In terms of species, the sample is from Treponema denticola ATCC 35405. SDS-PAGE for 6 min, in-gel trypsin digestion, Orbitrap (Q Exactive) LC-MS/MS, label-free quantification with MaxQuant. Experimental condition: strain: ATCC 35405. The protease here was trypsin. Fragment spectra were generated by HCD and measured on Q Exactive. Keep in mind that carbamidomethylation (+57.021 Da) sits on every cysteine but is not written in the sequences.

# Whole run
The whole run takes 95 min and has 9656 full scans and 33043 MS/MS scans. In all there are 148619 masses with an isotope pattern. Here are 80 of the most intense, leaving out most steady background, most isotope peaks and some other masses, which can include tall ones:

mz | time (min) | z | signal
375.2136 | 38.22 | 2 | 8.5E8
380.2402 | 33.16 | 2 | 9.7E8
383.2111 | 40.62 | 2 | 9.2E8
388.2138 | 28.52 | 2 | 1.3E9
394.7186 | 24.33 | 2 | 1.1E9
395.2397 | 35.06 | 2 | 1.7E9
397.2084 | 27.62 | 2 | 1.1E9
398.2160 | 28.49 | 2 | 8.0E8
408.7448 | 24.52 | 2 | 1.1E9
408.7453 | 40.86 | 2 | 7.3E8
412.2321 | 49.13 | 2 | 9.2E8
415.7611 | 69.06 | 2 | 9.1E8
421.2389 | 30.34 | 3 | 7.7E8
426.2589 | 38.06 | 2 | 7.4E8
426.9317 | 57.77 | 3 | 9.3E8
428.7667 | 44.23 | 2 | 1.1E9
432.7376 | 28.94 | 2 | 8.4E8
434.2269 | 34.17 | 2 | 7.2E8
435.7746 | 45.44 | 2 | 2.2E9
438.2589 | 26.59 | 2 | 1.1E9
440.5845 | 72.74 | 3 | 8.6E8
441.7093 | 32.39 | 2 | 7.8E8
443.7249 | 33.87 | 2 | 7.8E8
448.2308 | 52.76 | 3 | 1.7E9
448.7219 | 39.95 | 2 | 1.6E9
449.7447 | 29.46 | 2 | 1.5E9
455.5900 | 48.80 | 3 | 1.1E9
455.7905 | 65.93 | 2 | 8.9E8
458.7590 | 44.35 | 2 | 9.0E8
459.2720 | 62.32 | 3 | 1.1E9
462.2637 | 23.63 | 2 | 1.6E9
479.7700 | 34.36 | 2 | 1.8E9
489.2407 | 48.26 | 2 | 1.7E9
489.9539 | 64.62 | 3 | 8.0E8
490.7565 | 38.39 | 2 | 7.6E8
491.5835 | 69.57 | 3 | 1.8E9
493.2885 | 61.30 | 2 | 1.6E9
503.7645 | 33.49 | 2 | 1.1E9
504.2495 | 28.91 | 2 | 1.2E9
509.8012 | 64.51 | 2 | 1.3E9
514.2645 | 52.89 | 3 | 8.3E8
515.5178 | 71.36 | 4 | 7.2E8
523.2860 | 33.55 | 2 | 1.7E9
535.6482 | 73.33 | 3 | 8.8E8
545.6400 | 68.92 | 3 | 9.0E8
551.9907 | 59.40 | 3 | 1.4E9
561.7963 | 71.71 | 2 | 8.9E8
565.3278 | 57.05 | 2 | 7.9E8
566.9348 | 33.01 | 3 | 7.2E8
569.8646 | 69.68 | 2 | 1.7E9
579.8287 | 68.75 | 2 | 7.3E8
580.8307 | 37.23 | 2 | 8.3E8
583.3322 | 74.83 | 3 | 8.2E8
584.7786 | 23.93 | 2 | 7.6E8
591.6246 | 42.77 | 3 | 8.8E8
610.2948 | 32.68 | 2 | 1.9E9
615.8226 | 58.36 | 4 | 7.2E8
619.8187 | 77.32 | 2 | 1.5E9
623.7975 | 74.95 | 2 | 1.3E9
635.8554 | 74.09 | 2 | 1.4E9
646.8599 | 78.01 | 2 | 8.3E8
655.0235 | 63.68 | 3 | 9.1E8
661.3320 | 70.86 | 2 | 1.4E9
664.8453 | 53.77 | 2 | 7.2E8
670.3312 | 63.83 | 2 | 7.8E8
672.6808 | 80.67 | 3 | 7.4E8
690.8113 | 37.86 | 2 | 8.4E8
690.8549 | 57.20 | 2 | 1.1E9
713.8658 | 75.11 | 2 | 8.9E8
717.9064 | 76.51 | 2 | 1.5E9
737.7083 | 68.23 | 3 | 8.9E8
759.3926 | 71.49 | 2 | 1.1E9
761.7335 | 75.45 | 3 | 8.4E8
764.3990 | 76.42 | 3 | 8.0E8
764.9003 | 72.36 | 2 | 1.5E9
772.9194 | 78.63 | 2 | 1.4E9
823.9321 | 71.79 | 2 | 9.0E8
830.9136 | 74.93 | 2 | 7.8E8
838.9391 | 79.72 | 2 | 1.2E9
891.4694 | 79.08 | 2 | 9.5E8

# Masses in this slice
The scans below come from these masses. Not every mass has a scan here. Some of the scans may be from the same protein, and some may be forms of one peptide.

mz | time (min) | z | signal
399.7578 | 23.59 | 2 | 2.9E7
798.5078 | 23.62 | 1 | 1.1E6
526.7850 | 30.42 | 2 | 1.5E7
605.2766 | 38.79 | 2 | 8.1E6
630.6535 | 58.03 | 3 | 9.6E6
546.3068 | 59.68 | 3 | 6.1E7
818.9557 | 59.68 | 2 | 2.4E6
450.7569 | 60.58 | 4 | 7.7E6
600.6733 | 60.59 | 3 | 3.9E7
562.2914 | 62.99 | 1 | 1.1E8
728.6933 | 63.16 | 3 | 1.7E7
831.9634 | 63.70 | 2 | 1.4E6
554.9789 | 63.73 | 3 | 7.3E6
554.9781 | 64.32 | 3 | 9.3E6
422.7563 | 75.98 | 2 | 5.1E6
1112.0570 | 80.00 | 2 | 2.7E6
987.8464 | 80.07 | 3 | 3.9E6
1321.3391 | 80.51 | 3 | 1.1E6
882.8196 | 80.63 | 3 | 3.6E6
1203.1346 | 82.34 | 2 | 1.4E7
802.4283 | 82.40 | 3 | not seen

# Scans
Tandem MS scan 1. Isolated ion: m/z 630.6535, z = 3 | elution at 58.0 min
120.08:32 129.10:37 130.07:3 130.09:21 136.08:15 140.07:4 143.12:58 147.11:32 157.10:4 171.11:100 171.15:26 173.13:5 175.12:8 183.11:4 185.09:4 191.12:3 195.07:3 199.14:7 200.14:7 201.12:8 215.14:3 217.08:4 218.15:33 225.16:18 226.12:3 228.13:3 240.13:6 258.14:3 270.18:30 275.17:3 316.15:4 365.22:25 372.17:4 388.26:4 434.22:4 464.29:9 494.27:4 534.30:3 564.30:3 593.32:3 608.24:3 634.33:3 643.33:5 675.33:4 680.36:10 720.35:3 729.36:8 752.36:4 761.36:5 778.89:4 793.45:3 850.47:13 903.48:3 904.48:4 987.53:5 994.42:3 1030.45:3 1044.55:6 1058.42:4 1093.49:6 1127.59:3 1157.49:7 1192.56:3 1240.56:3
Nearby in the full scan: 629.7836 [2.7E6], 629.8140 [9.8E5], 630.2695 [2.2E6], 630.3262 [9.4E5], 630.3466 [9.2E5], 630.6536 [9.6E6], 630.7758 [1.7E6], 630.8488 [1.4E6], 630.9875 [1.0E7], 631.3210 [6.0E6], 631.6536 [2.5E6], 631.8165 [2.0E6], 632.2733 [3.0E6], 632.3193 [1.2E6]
Sequence: VAVVGDGTM(ox)GHGISEVFAK
Posterior probability: 0.99
From: L-gulonate 3-dehydrogenase (TDE_0610, Q73Q34)
Ions assigned: 171.11 (b2) | 143.12 (a2) | 129.10 (y1-H2O) | 218.15 (y2) | 147.11 (y1) | 120.08 (immonium F) | 270.18 (b3) | 171.15 (VV-CO internal) | 365.22 (y3) | 130.09 (y1-NH3) | 850.47 (y8) | 680.36 (y6) | 464.29 (y4) | 201.12 (y2-NH3) | 729.36 (y15-CH4SO++) | 200.14 (y2-H2O) | 199.14 (VV internal) | 1044.55 (y10) | 240.13 (GIS-H2O internal) | 987.53 (y9) | 761.36 (y15++) | 643.33 (y13-CH4SO++) | 217.08 (SE internal) | 675.33 (y13++) | 183.11 (y3++) | 316.15 (SEV internal) | 157.10 (VG internal) | 494.27 (y9++) | 1127.59 (y11-CH4SO) | 258.14 (GIS internal) | 793.45 (y7) | 593.32 (y5)

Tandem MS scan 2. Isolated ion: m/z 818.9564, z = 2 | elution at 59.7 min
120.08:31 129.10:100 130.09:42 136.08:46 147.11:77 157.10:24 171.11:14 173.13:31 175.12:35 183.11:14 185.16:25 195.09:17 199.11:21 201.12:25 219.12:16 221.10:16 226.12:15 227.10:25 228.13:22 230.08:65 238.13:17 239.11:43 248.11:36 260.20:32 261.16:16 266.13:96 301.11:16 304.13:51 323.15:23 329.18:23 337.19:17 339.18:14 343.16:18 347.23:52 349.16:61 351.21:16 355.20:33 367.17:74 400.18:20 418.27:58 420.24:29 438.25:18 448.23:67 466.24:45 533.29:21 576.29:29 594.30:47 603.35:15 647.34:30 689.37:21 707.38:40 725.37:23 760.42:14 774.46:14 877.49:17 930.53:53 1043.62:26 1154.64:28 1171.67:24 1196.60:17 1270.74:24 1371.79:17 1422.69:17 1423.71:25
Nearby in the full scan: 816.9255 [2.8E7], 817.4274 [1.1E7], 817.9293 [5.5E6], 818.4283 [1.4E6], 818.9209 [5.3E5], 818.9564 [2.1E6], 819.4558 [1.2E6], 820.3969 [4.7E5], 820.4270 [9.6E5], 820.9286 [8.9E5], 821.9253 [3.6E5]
Sequence: AGHTVQIIGLNDASLK
Posterior probability: 0.99
From: L-gulonate 3-dehydrogenase (TDE_0610, Q73Q34)
Ions assigned: 129.10 (y1-H2O) | 266.13 (b3) | 147.11 (y1) | 367.17 (b4) | 448.23 (b5-H2O) | 230.08 (ND internal) | 349.16 (b4-H2O) | 418.27 (y4) | 930.53 (y9) | 347.23 (y3) | 594.30 (b6) | 466.24 (b5) | 239.11 (HT internal) | 130.09 (y1-NH3) | 707.38 (b7) | 248.11 (b3-H2O) | 260.20 (y2) | 173.13 (TV-CO internal) | 647.34 (y6) | 576.29 (b6-H2O) | 1154.64 (y11-NH3) | 1043.62 (y10) | 201.12 (TV internal) | 1270.74 (y12) | 1171.67 (y11) | 329.18 (TVQ internal) | 228.13 (VQ internal) | 533.29 (y5) | 689.37 (b7-H2O) | 400.18 (GLND internal) | 343.16 (LND internal) | 438.25 (a5) | 195.09 (GH internal) | 877.49 (b9) | 1371.79 (y13) | 238.13 (a3) | 301.11 (NDA internal) | 221.10 (HT-H2O internal) | 171.11 (IG internal) | 760.42 (y7) | 339.18 (a4) | 183.11 (TV-H2O internal)

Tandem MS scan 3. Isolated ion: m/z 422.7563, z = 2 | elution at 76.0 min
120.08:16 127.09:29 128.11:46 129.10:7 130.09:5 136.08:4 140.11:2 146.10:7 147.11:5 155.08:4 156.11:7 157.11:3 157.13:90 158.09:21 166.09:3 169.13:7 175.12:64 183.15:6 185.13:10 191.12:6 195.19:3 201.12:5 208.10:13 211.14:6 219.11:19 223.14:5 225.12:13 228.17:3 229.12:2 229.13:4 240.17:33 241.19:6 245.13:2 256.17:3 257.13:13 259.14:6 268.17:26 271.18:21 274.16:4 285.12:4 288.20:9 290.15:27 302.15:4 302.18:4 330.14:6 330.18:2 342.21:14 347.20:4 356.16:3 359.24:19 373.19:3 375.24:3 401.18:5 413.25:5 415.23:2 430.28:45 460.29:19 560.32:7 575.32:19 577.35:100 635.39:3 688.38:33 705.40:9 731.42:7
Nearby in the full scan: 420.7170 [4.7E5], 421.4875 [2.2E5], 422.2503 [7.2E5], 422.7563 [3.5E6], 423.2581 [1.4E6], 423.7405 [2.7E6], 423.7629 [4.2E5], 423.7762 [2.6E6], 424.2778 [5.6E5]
Sequence: (+26)-IQFAALR
Posterior probability: 0.90
From: L-gulonate 3-dehydrogenase (TDE_0610, Q73Q34)
Ions assigned: 577.35 (y5) | 157.13 (AL-CO internal) | 175.12 (y1) | 430.28 (y4) | 688.38 (y6-NH3) | 240.17 (a2) | 290.15 (FAA internal) | 268.17 (b2) | 271.18 (y2-NH3) | 158.09 (y1-NH3) | 219.11 (FA internal) | 359.24 (y3) | 120.08 (immonium F) | 342.21 (y3-NH3) | 185.13 (AL internal) | 705.40 (y6) | 288.20 (y2) | 560.32 (y5-NH3) | 191.12 (FA-CO internal) | 413.25 (y4-NH3) | 157.11 (y1-H2O) | 256.17 (AAL internal) | 415.23 (b3) | 140.11 (b1)

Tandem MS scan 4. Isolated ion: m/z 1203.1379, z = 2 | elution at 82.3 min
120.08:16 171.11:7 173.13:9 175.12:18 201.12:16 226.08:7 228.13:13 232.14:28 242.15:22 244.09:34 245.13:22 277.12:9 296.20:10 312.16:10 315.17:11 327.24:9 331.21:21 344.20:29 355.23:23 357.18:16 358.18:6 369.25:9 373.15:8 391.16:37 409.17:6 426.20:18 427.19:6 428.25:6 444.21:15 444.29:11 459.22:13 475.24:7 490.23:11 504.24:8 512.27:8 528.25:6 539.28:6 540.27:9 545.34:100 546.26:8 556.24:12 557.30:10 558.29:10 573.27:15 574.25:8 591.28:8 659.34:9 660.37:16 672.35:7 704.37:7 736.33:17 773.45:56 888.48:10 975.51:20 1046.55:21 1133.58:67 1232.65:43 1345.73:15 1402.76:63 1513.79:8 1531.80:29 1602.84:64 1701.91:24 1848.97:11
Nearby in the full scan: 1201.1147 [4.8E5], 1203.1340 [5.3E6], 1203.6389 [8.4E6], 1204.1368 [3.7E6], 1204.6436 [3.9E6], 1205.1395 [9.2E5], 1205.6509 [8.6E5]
Sequence: LSLNEFVAEGLVSASDIDTIVGR
Posterior probability: 0.99
From: L-gulonate 3-dehydrogenase (TDE_0610, Q73Q34)
Ions assigned: 545.34 (y5) | 1133.58 (y11) | 1602.84 (y16) | 1402.76 (y14) | 773.45 (y7) | 1232.65 (y12) | 391.16 (NEF internal) | 244.09 (NE internal) | 1531.80 (y15) | 232.14 (y2) | 1701.91 (y17) | 331.21 (y3) | 1046.55 (y10) | 975.51 (y9) | 175.12 (y1) | 660.37 (y6) | 120.08 (immonium F) | 201.12 (b2) | 357.18 (LNE internal) | 444.21 (SLNE internal) | 1345.73 (y13) | 228.13 (LN internal) | 315.17 (SLN internal) | 490.23 (NEFV internal) | 1848.97 (y18) | 444.29 (y4) | 558.29 (y11-H2O++) | 888.48 (y8) | 296.20 (b3-H2O) | 277.12 (EF internal) | 173.13 (a2) | 540.27 (b5-NH3) | 1513.79 (y15-H2O) | 504.24 (LNEF internal) | 226.08 (NE-H2O internal) | 171.11 (VA internal) | 539.28 (b5-H2O) | 428.25 (b4)

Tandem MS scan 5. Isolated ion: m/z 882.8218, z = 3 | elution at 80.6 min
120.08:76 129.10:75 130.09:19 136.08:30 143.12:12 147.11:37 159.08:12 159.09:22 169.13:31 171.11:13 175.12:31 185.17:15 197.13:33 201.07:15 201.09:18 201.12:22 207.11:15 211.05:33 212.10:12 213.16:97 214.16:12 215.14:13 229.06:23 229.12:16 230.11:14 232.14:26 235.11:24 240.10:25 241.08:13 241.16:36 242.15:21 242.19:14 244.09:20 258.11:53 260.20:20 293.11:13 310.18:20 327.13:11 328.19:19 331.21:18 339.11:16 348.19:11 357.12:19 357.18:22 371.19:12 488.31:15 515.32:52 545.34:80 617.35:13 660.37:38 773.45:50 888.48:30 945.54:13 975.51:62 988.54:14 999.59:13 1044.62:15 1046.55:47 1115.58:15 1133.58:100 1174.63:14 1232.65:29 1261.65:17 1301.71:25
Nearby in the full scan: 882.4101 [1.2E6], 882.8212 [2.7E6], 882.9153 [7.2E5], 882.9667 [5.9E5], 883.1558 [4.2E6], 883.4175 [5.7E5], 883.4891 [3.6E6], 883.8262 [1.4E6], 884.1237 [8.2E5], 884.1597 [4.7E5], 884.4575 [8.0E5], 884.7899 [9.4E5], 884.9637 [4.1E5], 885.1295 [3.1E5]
Compared with scan 4, this peptide measures about 241.18 Da heavier. The peaks in common include scan 4's y5, y6, y7, y8, y9, y10, y11 and y12.
Sequence: IKLSLNEFVAEGLVSASDIDTIVGR
Posterior probability: 0.99
From: L-gulonate 3-dehydrogenase (TDE_0610, Q73Q34)
Ions assigned: 1133.58 (y11) | 545.34 (y5) | 120.08 (immonium F) | 975.51 (y9) | 258.11 (AEG internal) | 773.45 (y7) | 1046.55 (y10) | 660.37 (y6) | 175.12 (y1) | 169.13 (b3-H2O++) | 888.48 (y8) | 1232.65 (y12) | 232.14 (y2) | 240.10 (AEG-H2O internal) | 1301.71 (b12) | 357.18 (LNE internal) | 331.21 (y3) | 1044.62 (b9) | 242.19 (b2) | 945.54 (b8) | 371.19 (AEGL internal)

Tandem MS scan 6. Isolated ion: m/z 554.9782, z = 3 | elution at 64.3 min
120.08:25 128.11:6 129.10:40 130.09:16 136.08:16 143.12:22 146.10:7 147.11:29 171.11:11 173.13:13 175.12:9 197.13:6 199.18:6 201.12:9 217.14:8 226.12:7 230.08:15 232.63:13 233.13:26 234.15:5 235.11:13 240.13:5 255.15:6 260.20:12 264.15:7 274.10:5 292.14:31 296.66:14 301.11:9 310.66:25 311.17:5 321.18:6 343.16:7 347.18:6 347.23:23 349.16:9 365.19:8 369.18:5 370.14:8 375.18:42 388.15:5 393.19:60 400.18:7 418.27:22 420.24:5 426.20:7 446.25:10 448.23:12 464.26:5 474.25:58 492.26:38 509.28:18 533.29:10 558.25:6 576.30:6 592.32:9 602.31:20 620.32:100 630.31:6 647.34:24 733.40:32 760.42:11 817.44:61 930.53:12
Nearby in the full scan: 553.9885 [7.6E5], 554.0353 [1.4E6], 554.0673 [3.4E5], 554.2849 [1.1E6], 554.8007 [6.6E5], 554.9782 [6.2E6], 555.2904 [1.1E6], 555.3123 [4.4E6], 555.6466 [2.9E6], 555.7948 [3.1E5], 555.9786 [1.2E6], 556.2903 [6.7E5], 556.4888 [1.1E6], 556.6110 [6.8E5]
Compared with scan 2, this peptide measures about 26.01 Da heavier. Shared peaks include scan 2's y1, y2, y3, y4, y5, y6, y7 and y9. Moved by the same mass: that scan's b3 to 292.14, b4 to 393.19, b5 to 492.26, b6 to 620.32, b7 to 733.40.
Sequence: (+26)-AGHTVQIIGLNDASLK
Posterior probability: 0.90
From: L-gulonate 3-dehydrogenase (TDE_0610, Q73Q34)
Ions assigned: 620.32 (b6) | 817.44 (y8) | 393.19 (b4) | 474.25 (b5-H2O) | 375.18 (b4-H2O) | 129.10 (y1-H2O) | 492.26 (b5) | 733.40 (b7) | 292.14 (b3) | 147.11 (y1) | 310.66 (b6++) | 647.34 (y6) | 347.23 (y3) | 143.12 (IG-CO internal) | 418.27 (y4) | 602.31 (b6-H2O) | 130.09 (y1-NH3) | 230.08 (ND internal) | 930.53 (y9) | 260.20 (y2) | 171.11 (IG internal) | 760.42 (y7) | 533.29 (y5) | 592.32 (a6) | 201.12 (y4-NH3++) | 301.11 (NDA internal) | 365.19 (a4) | 264.15 (a3) | 343.16 (LND internal) | 400.18 (GLND internal) | 630.31 (y6-NH3) | 464.26 (a5) | 388.15 (NDAS internal) | 274.10 (DAS internal)

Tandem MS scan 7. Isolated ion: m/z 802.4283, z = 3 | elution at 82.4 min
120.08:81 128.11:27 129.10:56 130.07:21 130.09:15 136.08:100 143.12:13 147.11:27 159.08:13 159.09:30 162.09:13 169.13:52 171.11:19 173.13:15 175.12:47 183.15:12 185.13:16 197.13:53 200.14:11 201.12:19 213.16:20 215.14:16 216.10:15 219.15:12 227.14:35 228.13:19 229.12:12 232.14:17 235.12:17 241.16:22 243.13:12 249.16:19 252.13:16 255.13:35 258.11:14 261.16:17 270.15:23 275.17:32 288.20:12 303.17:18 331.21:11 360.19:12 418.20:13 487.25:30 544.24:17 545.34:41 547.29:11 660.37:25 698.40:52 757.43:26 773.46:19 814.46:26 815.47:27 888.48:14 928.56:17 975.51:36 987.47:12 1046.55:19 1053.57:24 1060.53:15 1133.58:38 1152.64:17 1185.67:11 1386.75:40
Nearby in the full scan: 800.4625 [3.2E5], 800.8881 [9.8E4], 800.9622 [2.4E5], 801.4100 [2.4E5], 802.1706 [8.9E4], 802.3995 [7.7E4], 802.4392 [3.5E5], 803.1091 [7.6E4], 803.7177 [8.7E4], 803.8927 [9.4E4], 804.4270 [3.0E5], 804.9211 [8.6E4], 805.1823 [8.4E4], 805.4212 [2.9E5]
The same neutral mass as scan 4, in a different charge state and at about the same time. The peaks in common include scan 4's y3, y5, y6, y7, y8, y9, y10 and y11.
Sequence: LSLNEFVAEGLVSASDIDTIVGR
Posterior probability: 0.99
From: L-gulonate 3-dehydrogenase (TDE_0610, Q73Q34)
Ions assigned: 120.08 (immonium F) | 175.12 (y1) | 545.34 (y5) | 1133.58 (y11) | 975.51 (y9) | 660.37 (y6) | 773.46 (y7) | 1046.55 (y10) | 201.12 (b2) | 232.14 (y2) | 1060.53 (b10) | 173.13 (a2) | 258.11 (AEG internal) | 888.48 (y8) | 331.21 (y3)

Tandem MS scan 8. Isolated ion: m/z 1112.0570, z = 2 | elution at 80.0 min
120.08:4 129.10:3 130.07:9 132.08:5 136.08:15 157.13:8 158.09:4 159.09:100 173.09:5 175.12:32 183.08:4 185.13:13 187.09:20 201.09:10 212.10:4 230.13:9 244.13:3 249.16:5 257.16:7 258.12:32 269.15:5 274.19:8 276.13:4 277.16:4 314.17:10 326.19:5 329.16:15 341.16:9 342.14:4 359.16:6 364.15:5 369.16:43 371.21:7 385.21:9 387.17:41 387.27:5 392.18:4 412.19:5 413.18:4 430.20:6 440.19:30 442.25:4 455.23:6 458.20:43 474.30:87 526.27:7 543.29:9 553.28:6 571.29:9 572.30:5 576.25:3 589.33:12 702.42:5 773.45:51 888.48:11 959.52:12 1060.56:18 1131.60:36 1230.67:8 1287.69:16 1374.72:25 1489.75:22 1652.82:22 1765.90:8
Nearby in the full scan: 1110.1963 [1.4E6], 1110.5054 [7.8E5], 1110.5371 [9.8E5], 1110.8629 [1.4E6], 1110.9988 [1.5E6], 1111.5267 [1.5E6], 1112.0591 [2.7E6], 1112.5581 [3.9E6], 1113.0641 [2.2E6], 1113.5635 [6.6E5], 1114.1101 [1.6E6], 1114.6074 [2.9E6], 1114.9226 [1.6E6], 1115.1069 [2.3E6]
Sequence: EAWALYDSGVATADAIDSIVR
Posterior probability: 0.99
From: L-gulonate 3-dehydrogenase (TDE_0610, Q73Q34)
Ions assigned: 159.09 (immonium W) | 474.30 (y4) | 773.45 (y7) | 369.16 (b3-H2O) | 458.20 (b4) | 387.17 (b3) | 1131.60 (y11) | 175.12 (y1) | 258.12 (AW internal) | 440.19 (b4-H2O) | 1374.72 (y14) | 1652.82 (y16) | 1489.75 (y15) | 1060.56 (y10) | 1287.69 (y13) | 136.08 (immonium Y) | 329.16 (AWA internal) | 185.13 (AL internal) | 589.33 (y5) | 959.52 (y9) | 888.48 (y8) | 201.09 (b2) | 571.29 (b5) | 230.13 (AW-CO internal) | 543.29 (a5) | 274.19 (y2) | 1230.67 (y12) | 157.13 (AL-CO internal) | 1765.90 (y17) | 257.16 (y2-NH3) | 371.21 (WAL internal) | 553.28 (b5-H2O) | 359.16 (DSGV internal) | 173.09 (a2) | 387.27 (y3) | 572.30 (y5-NH3) | 249.16 (LY-CO internal) | 702.42 (y6) | 183.08 (b2-H2O) | 158.09 (y1-NH3) | 392.18 (LYD internal) | 442.25 (AWAL internal) | 277.16 (LY internal) | 244.13 (SGV internal)

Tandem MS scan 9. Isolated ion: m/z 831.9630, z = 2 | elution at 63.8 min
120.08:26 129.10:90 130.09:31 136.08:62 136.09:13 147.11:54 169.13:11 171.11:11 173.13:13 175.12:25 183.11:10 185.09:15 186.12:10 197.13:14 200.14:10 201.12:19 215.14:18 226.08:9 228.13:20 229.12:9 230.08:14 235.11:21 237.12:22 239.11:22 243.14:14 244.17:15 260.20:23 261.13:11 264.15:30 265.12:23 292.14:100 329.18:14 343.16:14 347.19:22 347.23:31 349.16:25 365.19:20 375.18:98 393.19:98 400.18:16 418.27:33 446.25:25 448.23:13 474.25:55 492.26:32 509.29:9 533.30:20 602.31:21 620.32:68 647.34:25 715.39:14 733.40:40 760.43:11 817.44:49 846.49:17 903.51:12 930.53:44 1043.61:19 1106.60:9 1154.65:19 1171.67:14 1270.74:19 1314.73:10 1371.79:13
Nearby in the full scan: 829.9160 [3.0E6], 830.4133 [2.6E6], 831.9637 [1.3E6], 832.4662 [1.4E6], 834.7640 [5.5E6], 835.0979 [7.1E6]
Same neutral mass as scan 6, in a different charge state and at about the same time. Recurring here: scan 6's y2, y3, y4, y5, y6, y7, y8 and y9.
Sequence: (+26)-AGHTVQIIGLNDASLK
Posterior probability: 0.90
From: L-gulonate 3-dehydrogenase (TDE_0610, Q73Q34)
Ions assigned: 292.14 (b3) | 375.18 (b4-H2O) | 393.19 (b4) | 129.10 (y1-H2O) | 620.32 (b6) | 474.25 (b5-H2O) | 147.11 (y1) | 817.44 (y8) | 930.53 (y9) | 733.40 (b7) | 418.27 (y4) | 492.26 (b5) | 130.09 (y1-NH3) | 347.23 (y3) | 264.15 (a3) | 647.34 (y6) | 260.20 (y2) | 239.11 (HT internal) | 602.31 (b6-H2O) | 228.13 (VQ internal) | 365.19 (a4) | 533.30 (y5) | 1154.65 (y11-NH3) | 1270.74 (y12) | 1043.61 (y10) | 201.12 (TV internal) | 846.49 (b8) | 400.18 (GLND internal) | 329.18 (TVQ internal) | 1171.67 (y11) | 715.39 (b7-H2O) | 343.16 (LND internal) | 230.08 (ND internal) | 1371.79 (y13) | 173.13 (TV-CO internal) | 903.51 (b9) | 171.11 (IG internal) | 760.43 (y7) | 183.11 (TV-H2O internal) | 200.14 (VQ-CO internal)

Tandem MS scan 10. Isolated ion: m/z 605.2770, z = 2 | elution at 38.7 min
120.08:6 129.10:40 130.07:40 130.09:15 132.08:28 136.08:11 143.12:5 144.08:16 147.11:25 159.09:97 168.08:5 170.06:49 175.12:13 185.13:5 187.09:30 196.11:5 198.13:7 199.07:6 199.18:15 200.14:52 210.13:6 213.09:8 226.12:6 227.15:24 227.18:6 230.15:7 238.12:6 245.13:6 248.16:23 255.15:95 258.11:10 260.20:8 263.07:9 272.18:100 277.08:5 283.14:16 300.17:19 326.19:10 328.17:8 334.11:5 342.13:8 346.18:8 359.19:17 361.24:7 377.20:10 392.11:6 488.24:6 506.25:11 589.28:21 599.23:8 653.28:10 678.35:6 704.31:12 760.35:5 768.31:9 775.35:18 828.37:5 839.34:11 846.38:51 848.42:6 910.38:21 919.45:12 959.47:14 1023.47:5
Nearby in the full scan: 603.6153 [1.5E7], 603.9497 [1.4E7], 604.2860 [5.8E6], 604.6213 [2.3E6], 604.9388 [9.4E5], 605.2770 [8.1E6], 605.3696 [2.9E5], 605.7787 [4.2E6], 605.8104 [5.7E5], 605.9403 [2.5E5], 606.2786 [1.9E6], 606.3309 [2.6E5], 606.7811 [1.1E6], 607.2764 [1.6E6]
Sequence: WLAADM(ox)EETK
Posterior probability: 0.99
From: L-gulonate 3-dehydrogenase (TDE_0610, Q73Q34)
Ions assigned: 272.18 (a2) | 159.09 (immonium W) | 846.38 (y8-CH4SO) | 129.10 (y1-H2O) | 147.11 (y1) | 248.16 (y2) | 910.38 (y8) | 589.28 (y5-CH4SO) | 300.17 (b2) | 775.35 (y7-CH4SO) | 359.19 (y3-H2O) | 130.09 (y1-NH3) | 959.47 (y9-CH4SO) | 704.31 (b6) | 839.34 (y7) | 506.25 (y4) | 377.20 (y3) | 653.28 (y5) | 258.11 (AAD internal) | 768.31 (y6) | 230.15 (y2-H2O) | 392.11 (DM(ox)E internal) | 488.24 (y4-H2O) | 334.11 (ADM(ox) internal) | 1023.47 (y9)

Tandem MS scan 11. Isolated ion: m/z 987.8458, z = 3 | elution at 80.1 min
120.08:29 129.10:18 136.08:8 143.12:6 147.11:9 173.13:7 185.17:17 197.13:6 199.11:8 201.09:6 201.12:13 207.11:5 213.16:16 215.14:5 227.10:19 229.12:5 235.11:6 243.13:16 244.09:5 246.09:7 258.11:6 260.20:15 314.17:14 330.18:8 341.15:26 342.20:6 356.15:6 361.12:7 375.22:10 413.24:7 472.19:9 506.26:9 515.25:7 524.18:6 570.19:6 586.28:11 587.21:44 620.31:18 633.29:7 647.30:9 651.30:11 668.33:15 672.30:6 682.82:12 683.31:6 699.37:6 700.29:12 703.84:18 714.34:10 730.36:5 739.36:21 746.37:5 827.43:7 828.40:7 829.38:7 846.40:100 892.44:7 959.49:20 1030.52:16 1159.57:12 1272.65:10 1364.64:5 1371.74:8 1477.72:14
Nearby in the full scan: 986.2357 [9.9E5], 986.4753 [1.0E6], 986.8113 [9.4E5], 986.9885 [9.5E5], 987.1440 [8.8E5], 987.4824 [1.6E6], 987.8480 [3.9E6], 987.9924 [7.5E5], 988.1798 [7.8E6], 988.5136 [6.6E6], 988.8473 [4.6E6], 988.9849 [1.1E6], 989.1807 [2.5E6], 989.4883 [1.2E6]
Sequence: ISFSTDIQKAEDAAIVIEALPENMDLK
Posterior probability: 0.99
From: L-gulonate 3-dehydrogenase (TDE_0610, Q73Q34)
Ions assigned: 846.40 (y7) | 587.21 (PENMD internal) | 120.08 (immonium F) | 341.15 (PEN internal) | 739.36 (b14++) | 959.49 (y8) | 227.10 (PE internal) | 703.84 (b13++) | 129.10 (y1-H2O) | 620.31 (y5) | 185.17 (IV-CO internal) | 1030.52 (y9) | 243.13 (IE internal) | 213.16 (IV internal) | 260.20 (y2) | 668.33 (b12++) | 1477.72 (b14) | 314.17 (IEA internal) | 201.12 (b2) | 1159.57 (y10) | 651.30 (b6) | 1272.65 (y11) | 375.22 (y3) | 147.11 (y1) | 472.19 (PENM internal) | 506.26 (y4) | 330.18 (b3-H2O) | 199.11 (PE-CO internal) | 361.12 (NMD internal) | 828.40 (y7-H2O) | 829.38 (y7-NH3) | 633.29 (b6-H2O) | 413.24 (VIEA internal) | 246.09 (NM internal) | 892.44 (b8) | 173.13 (a2) | 235.11 (SF internal) | 342.20 (VIE internal) | 201.09 (AE internal) | 258.11 (DAA internal) | 746.37 (b7-H2O) | 215.14 (IE-CO internal) | 207.11 (SF-CO internal) | 244.09 (EN internal) | 730.36 (b14-H2O++) | 229.12 (DI internal)

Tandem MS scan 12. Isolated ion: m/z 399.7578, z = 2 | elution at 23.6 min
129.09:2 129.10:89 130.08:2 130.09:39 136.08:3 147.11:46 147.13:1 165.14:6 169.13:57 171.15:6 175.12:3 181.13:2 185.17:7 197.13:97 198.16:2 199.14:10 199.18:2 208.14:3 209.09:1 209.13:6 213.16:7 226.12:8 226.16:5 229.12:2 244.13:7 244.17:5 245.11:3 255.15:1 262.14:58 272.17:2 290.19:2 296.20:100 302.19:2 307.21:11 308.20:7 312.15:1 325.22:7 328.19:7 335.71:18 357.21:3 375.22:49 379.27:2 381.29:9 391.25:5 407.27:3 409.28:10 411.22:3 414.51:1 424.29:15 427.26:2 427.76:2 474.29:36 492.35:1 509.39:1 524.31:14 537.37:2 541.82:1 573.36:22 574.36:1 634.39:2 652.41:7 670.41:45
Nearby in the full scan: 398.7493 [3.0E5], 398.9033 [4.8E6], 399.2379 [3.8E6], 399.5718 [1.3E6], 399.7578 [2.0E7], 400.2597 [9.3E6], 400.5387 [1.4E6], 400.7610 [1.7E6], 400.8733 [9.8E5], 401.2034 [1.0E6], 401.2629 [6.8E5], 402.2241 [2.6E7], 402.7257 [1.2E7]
Sequence: KPVVIDK
Posterior probability: 0.99
From: L-gulonate 3-dehydrogenase (TDE_0610, Q73Q34)
Ions assigned: 296.20 (PVV internal) | 197.13 (PV internal) | 129.10 (y1-H2O) | 262.14 (y2) | 169.13 (PV-CO internal) | 375.22 (y3) | 147.11 (y1) | 670.41 (y6) | 130.09 (y1-NH3) | 474.29 (y4) | 573.36 (y5) | 335.71 (y6++) | 424.29 (b4) | 524.31 (PVVID internal) | 307.21 (b3-H2O) | 409.28 (PVVI internal) | 199.14 (VV internal) | 325.22 (b3) | 185.17 (VI-CO internal) | 652.41 (b6) | 328.19 (VID internal) | 213.16 (VI internal) | 308.20 (b3-NH3) | 244.13 (y2-H2O) | 209.13 (b2-NH3) | 171.15 (VV-CO internal) | 391.25 (precursor-NH3++) | 226.16 (b2) | 208.14 (b2-H2O) | 407.27 (b4-NH3) | 357.21 (y3-H2O) | 245.11 (y2-NH3) | 634.39 (b6-H2O) | 537.37 (b5) | 229.12 (ID internal) | 198.16 (a2) | 427.26 (VVID internal)

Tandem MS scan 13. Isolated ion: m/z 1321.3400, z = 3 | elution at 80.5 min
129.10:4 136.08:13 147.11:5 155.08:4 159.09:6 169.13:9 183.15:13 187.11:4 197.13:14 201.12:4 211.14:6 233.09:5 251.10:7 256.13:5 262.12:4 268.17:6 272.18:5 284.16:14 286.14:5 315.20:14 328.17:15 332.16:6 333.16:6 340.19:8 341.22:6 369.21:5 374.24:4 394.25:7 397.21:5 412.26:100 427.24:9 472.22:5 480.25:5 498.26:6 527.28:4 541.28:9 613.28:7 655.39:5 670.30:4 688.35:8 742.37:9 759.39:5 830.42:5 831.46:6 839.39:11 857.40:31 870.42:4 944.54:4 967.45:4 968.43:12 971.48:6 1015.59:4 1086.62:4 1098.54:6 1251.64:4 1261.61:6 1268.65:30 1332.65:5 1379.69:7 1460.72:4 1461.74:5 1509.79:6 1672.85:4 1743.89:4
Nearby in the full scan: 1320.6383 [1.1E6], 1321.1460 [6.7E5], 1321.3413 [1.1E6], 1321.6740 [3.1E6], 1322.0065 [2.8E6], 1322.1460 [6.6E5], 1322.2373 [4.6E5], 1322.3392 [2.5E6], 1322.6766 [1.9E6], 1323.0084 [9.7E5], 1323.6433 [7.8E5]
Sequence: YSVTGPIESADVAGLPVMVNFAAYLQPSLSNDKDPPAK
Posterior probability: 0.90
From: L-gulonate 3-dehydrogenase (TDE_0610, Q73Q34)
Ions assigned: 412.26 (y4) | 1268.65 (y12) | 328.17 (PVM internal) | 197.13 (PV internal) | 315.20 (y3) | 183.15 (PI-CO internal) | 136.08 (immonium Y) | 169.13 (PV-CO internal) | 427.24 (PVMV internal) | 541.28 (PVMVN internal) | 340.19 (PIE internal) | 688.35 (PVMVNF internal) | 394.25 (y4-H2O) | 1379.69 (y13-NH3) | 251.10 (b2) | 613.28 (PIESAD internal) | 332.16 (b3-H2O) | 333.16 (NFA internal) | 341.22 (VAGL internal) | 1509.79 (y14) | 268.17 (GPI internal) | 211.14 (PI internal) | 971.48 (y9) | 397.21 (GPIE internal) | 369.21 (TGPI internal) | 286.14 (ADV internal) | 147.11 (y1) | 233.09 (b2-H2O) | 256.13 (TGP internal) | 262.12 (NF internal) | 187.11 (SV internal) | 1460.72 (b15) | 527.28 (y5) | 129.10 (y1-H2O) | 1251.64 (y23++) | 1672.85 (y15) | 155.08 (GP internal) | 201.12 (y2-NH3) | 1743.89 (y16)

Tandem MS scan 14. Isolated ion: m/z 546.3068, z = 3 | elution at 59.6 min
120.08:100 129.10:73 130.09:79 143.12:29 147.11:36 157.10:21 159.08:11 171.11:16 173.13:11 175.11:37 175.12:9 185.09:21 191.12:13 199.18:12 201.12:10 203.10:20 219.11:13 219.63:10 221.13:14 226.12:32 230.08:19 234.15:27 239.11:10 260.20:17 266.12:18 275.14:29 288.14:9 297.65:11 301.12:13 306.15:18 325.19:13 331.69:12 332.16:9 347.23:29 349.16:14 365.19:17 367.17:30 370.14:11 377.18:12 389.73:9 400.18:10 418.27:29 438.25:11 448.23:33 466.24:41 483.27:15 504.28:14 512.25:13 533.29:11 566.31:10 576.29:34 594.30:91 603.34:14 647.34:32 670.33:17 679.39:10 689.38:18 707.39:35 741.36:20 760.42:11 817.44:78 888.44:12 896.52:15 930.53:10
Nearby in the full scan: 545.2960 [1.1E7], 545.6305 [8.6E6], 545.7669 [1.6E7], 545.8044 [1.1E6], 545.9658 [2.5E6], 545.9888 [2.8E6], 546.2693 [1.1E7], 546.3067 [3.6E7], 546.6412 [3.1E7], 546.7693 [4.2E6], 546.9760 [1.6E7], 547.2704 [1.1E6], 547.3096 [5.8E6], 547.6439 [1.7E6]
Same neutral mass as scan 2, at another charge and at about the same time. Shared peaks include that scan's y1, y2, y3, y4, y5, y6, y7 and y9.
Sequence: AGHTVQIIGLNDASLK
Posterior probability: 0.99
From: L-gulonate 3-dehydrogenase (TDE_0610, Q73Q34)
Ions assigned: 594.30 (b6) | 130.09 (y1-NH3) | 817.44 (y8) | 129.10 (y1-H2O) | 466.24 (b5) | 147.11 (y1) | 707.39 (b7) | 576.29 (b6-H2O) | 448.23 (b5-H2O) | 647.34 (y6) | 367.17 (b4) | 143.12 (IG-CO internal) | 347.23 (y3) | 418.27 (y4) | 230.08 (ND internal) | 266.12 (b3) | 689.38 (b7-H2O) | 260.20 (y2) | 171.11 (IG internal) | 301.12 (NDA internal) | 297.65 (b6++) | 438.25 (a5) | 760.42 (y7) | 533.29 (y5) | 159.08 (AS internal) | 201.12 (y4-NH3++) | 679.39 (a7) | 400.18 (GLND internal) | 930.53 (y9) | 566.31 (a6) | 239.11 (HT internal)
Further peaks fit a co-eluting peptide: TTFASAFMSK (2+), giving 203.10 (b2) | 234.15 (y2) | 365.19 (y3) | 512.25 (y4) | 670.33 (y6) | 741.36 (y7) | 888.44 (y8)

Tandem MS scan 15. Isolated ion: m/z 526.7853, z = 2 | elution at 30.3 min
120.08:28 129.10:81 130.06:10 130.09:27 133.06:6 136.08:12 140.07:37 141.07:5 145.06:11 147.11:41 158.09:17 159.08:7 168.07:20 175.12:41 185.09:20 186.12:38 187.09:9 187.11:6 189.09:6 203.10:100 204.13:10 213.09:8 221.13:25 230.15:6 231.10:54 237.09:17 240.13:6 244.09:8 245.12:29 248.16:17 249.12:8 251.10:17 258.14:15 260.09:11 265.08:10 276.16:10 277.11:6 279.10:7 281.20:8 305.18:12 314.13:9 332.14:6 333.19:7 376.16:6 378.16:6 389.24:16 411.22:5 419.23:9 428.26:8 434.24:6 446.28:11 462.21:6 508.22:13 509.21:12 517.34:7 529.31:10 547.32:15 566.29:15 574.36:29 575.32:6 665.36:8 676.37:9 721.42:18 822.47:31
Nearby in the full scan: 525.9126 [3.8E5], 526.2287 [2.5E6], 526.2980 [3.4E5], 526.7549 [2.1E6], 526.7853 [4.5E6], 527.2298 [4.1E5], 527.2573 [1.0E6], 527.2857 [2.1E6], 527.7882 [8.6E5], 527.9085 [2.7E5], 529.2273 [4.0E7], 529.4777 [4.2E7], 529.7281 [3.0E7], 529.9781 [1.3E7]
Sequence: TETFGKLEK
Posterior probability: 0.99
From: L-gulonate 3-dehydrogenase (TDE_0610, Q73Q34)
Ions assigned: 203.10 (a2) | 129.10 (y1-H2O) | 231.10 (b2) | 147.11 (y1) | 822.47 (y7) | 574.36 (y5) | 120.08 (immonium F) | 130.09 (y1-NH3) | 721.42 (y6) | 389.24 (y3) | 258.14 (y2-H2O) | 446.28 (FGKL internal) | 276.16 (y2) | 314.13 (b3-H2O) | 213.09 (b2-H2O) | 333.19 (FGK internal) | 517.34 (y4) | 434.24 (TFGK internal) | 332.14 (b3)
Further peaks fit a co-eluting peptide: SGDQVFNTGK (2+), giving 145.06 (b2) | 204.13 (y2) | 260.09 (b3) | 305.18 (y3) | 419.23 (y4) | 566.29 (y5) | 665.36 (y6)

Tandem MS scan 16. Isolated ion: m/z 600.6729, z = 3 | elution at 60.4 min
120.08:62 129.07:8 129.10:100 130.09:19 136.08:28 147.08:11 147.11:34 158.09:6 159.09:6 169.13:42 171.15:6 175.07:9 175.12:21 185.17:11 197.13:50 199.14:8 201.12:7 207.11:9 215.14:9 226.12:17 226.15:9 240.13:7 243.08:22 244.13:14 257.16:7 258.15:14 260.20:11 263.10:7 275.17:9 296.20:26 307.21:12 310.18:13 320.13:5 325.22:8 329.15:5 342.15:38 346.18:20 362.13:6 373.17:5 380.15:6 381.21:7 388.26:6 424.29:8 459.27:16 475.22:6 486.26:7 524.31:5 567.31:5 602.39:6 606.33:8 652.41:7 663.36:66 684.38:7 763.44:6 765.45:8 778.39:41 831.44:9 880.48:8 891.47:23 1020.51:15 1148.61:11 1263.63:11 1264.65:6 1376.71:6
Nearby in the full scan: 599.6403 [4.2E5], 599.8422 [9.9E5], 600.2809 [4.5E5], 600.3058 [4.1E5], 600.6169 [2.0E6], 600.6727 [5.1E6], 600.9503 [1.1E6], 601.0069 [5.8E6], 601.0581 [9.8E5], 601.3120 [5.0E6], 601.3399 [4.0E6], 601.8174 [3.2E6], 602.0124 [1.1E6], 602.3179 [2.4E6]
Against scan 12, the neutral mass is about 1001.50 Da heavier. The peaks in common include scan 12's b2, b3, b4 and b6. Shifted by that mass: that scan's y1 to 1148.61 (y10 here), y2 to 1263.63 (y11 here), y3 to 1376.71 (y12 here).
Sequence: KPVVIDKEIDGFIGNR
Posterior probability: 0.99
From: L-gulonate 3-dehydrogenase (TDE_0610, Q73Q34)
Ions assigned: 663.36 (y6) | 120.08 (immonium F) | 778.39 (y7) | 296.20 (PVV internal) | 891.47 (y8) | 175.12 (y1) | 346.18 (y3) | 459.27 (y4) | 1020.51 (y9) | 307.21 (b3-H2O) | 1148.61 (y10) | 1263.63 (y11) | 226.15 (b2) | 606.33 (y5) | 424.29 (b4) | 325.22 (b3) | 652.41 (b6) | 486.26 (IDKE internal) | 1376.71 (y12) | 158.09 (y1-NH3) | 329.15 (y3-NH3) | 320.13 (DGF internal) | 524.31 (PVVID internal) | 373.17 (DKE internal)

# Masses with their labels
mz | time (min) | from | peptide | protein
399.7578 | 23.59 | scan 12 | KPVVIDK | L-gulonate 3-dehydrogenase (Q73Q34)
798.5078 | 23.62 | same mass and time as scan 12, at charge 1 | KPVVIDK | L-gulonate 3-dehydrogenase (Q73Q34)
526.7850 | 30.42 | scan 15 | TETFGKLEK | L-gulonate 3-dehydrogenase (Q73Q34)
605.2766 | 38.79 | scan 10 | WLAADM(ox)EETK | L-gulonate 3-dehydrogenase (Q73Q34)
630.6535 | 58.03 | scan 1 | VAVVGDGTM(ox)GHGISEVFAK | L-gulonate 3-dehydrogenase (Q73Q34)
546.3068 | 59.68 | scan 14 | AGHTVQIIGLNDASLK | L-gulonate 3-dehydrogenase (Q73Q34)
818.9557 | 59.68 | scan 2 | AGHTVQIIGLNDASLK | L-gulonate 3-dehydrogenase (Q73Q34)
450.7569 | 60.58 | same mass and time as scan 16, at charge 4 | KPVVIDKEIDGFIGNR | L-gulonate 3-dehydrogenase (Q73Q34)
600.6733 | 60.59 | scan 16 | KPVVIDKEIDGFIGNR | L-gulonate 3-dehydrogenase (Q73Q34)
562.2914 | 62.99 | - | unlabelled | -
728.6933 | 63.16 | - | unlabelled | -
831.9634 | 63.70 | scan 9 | (+26)-AGHTVQIIGLNDASLK | L-gulonate 3-dehydrogenase (Q73Q34)
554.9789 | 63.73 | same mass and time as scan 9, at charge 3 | (+26)-AGHTVQIIGLNDASLK | L-gulonate 3-dehydrogenase (Q73Q34)
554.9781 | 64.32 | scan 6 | (+26)-AGHTVQIIGLNDASLK | L-gulonate 3-dehydrogenase (Q73Q34)
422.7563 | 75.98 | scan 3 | (+26)-IQFAALR | L-gulonate 3-dehydrogenase (Q73Q34)
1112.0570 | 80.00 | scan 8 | EAWALYDSGVATADAIDSIVR | L-gulonate 3-dehydrogenase (Q73Q34)
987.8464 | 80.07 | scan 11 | ISFSTDIQKAEDAAIVIEALPENMDLK | L-gulonate 3-dehydrogenase (Q73Q34)
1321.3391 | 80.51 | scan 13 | YSVTGPIESADVAGLPVMVNFAAYLQPSLSNDKDPPAK | L-gulonate 3-dehydrogenase (Q73Q34)
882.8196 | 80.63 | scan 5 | IKLSLNEFVAEGLVSASDIDTIVGR | L-gulonate 3-dehydrogenase (Q73Q34)
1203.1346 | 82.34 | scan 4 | LSLNEFVAEGLVSASDIDTIVGR | L-gulonate 3-dehydrogenase (Q73Q34)
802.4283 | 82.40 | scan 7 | LSLNEFVAEGLVSASDIDTIVGR | L-gulonate 3-dehydrogenase (Q73Q34)

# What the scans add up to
- Scans 1, 2, 3, 4, 5, 6, 7, 8, 9, 10, 11, 12, 13, 14, 15 and 16: 12 peptides of L-gulonate 3-dehydrogenase (TDE_0610, Q73Q34). These scans cover residues 10-44, 50-110, 180-223, 230-267 and 300-309 of its 309 residues.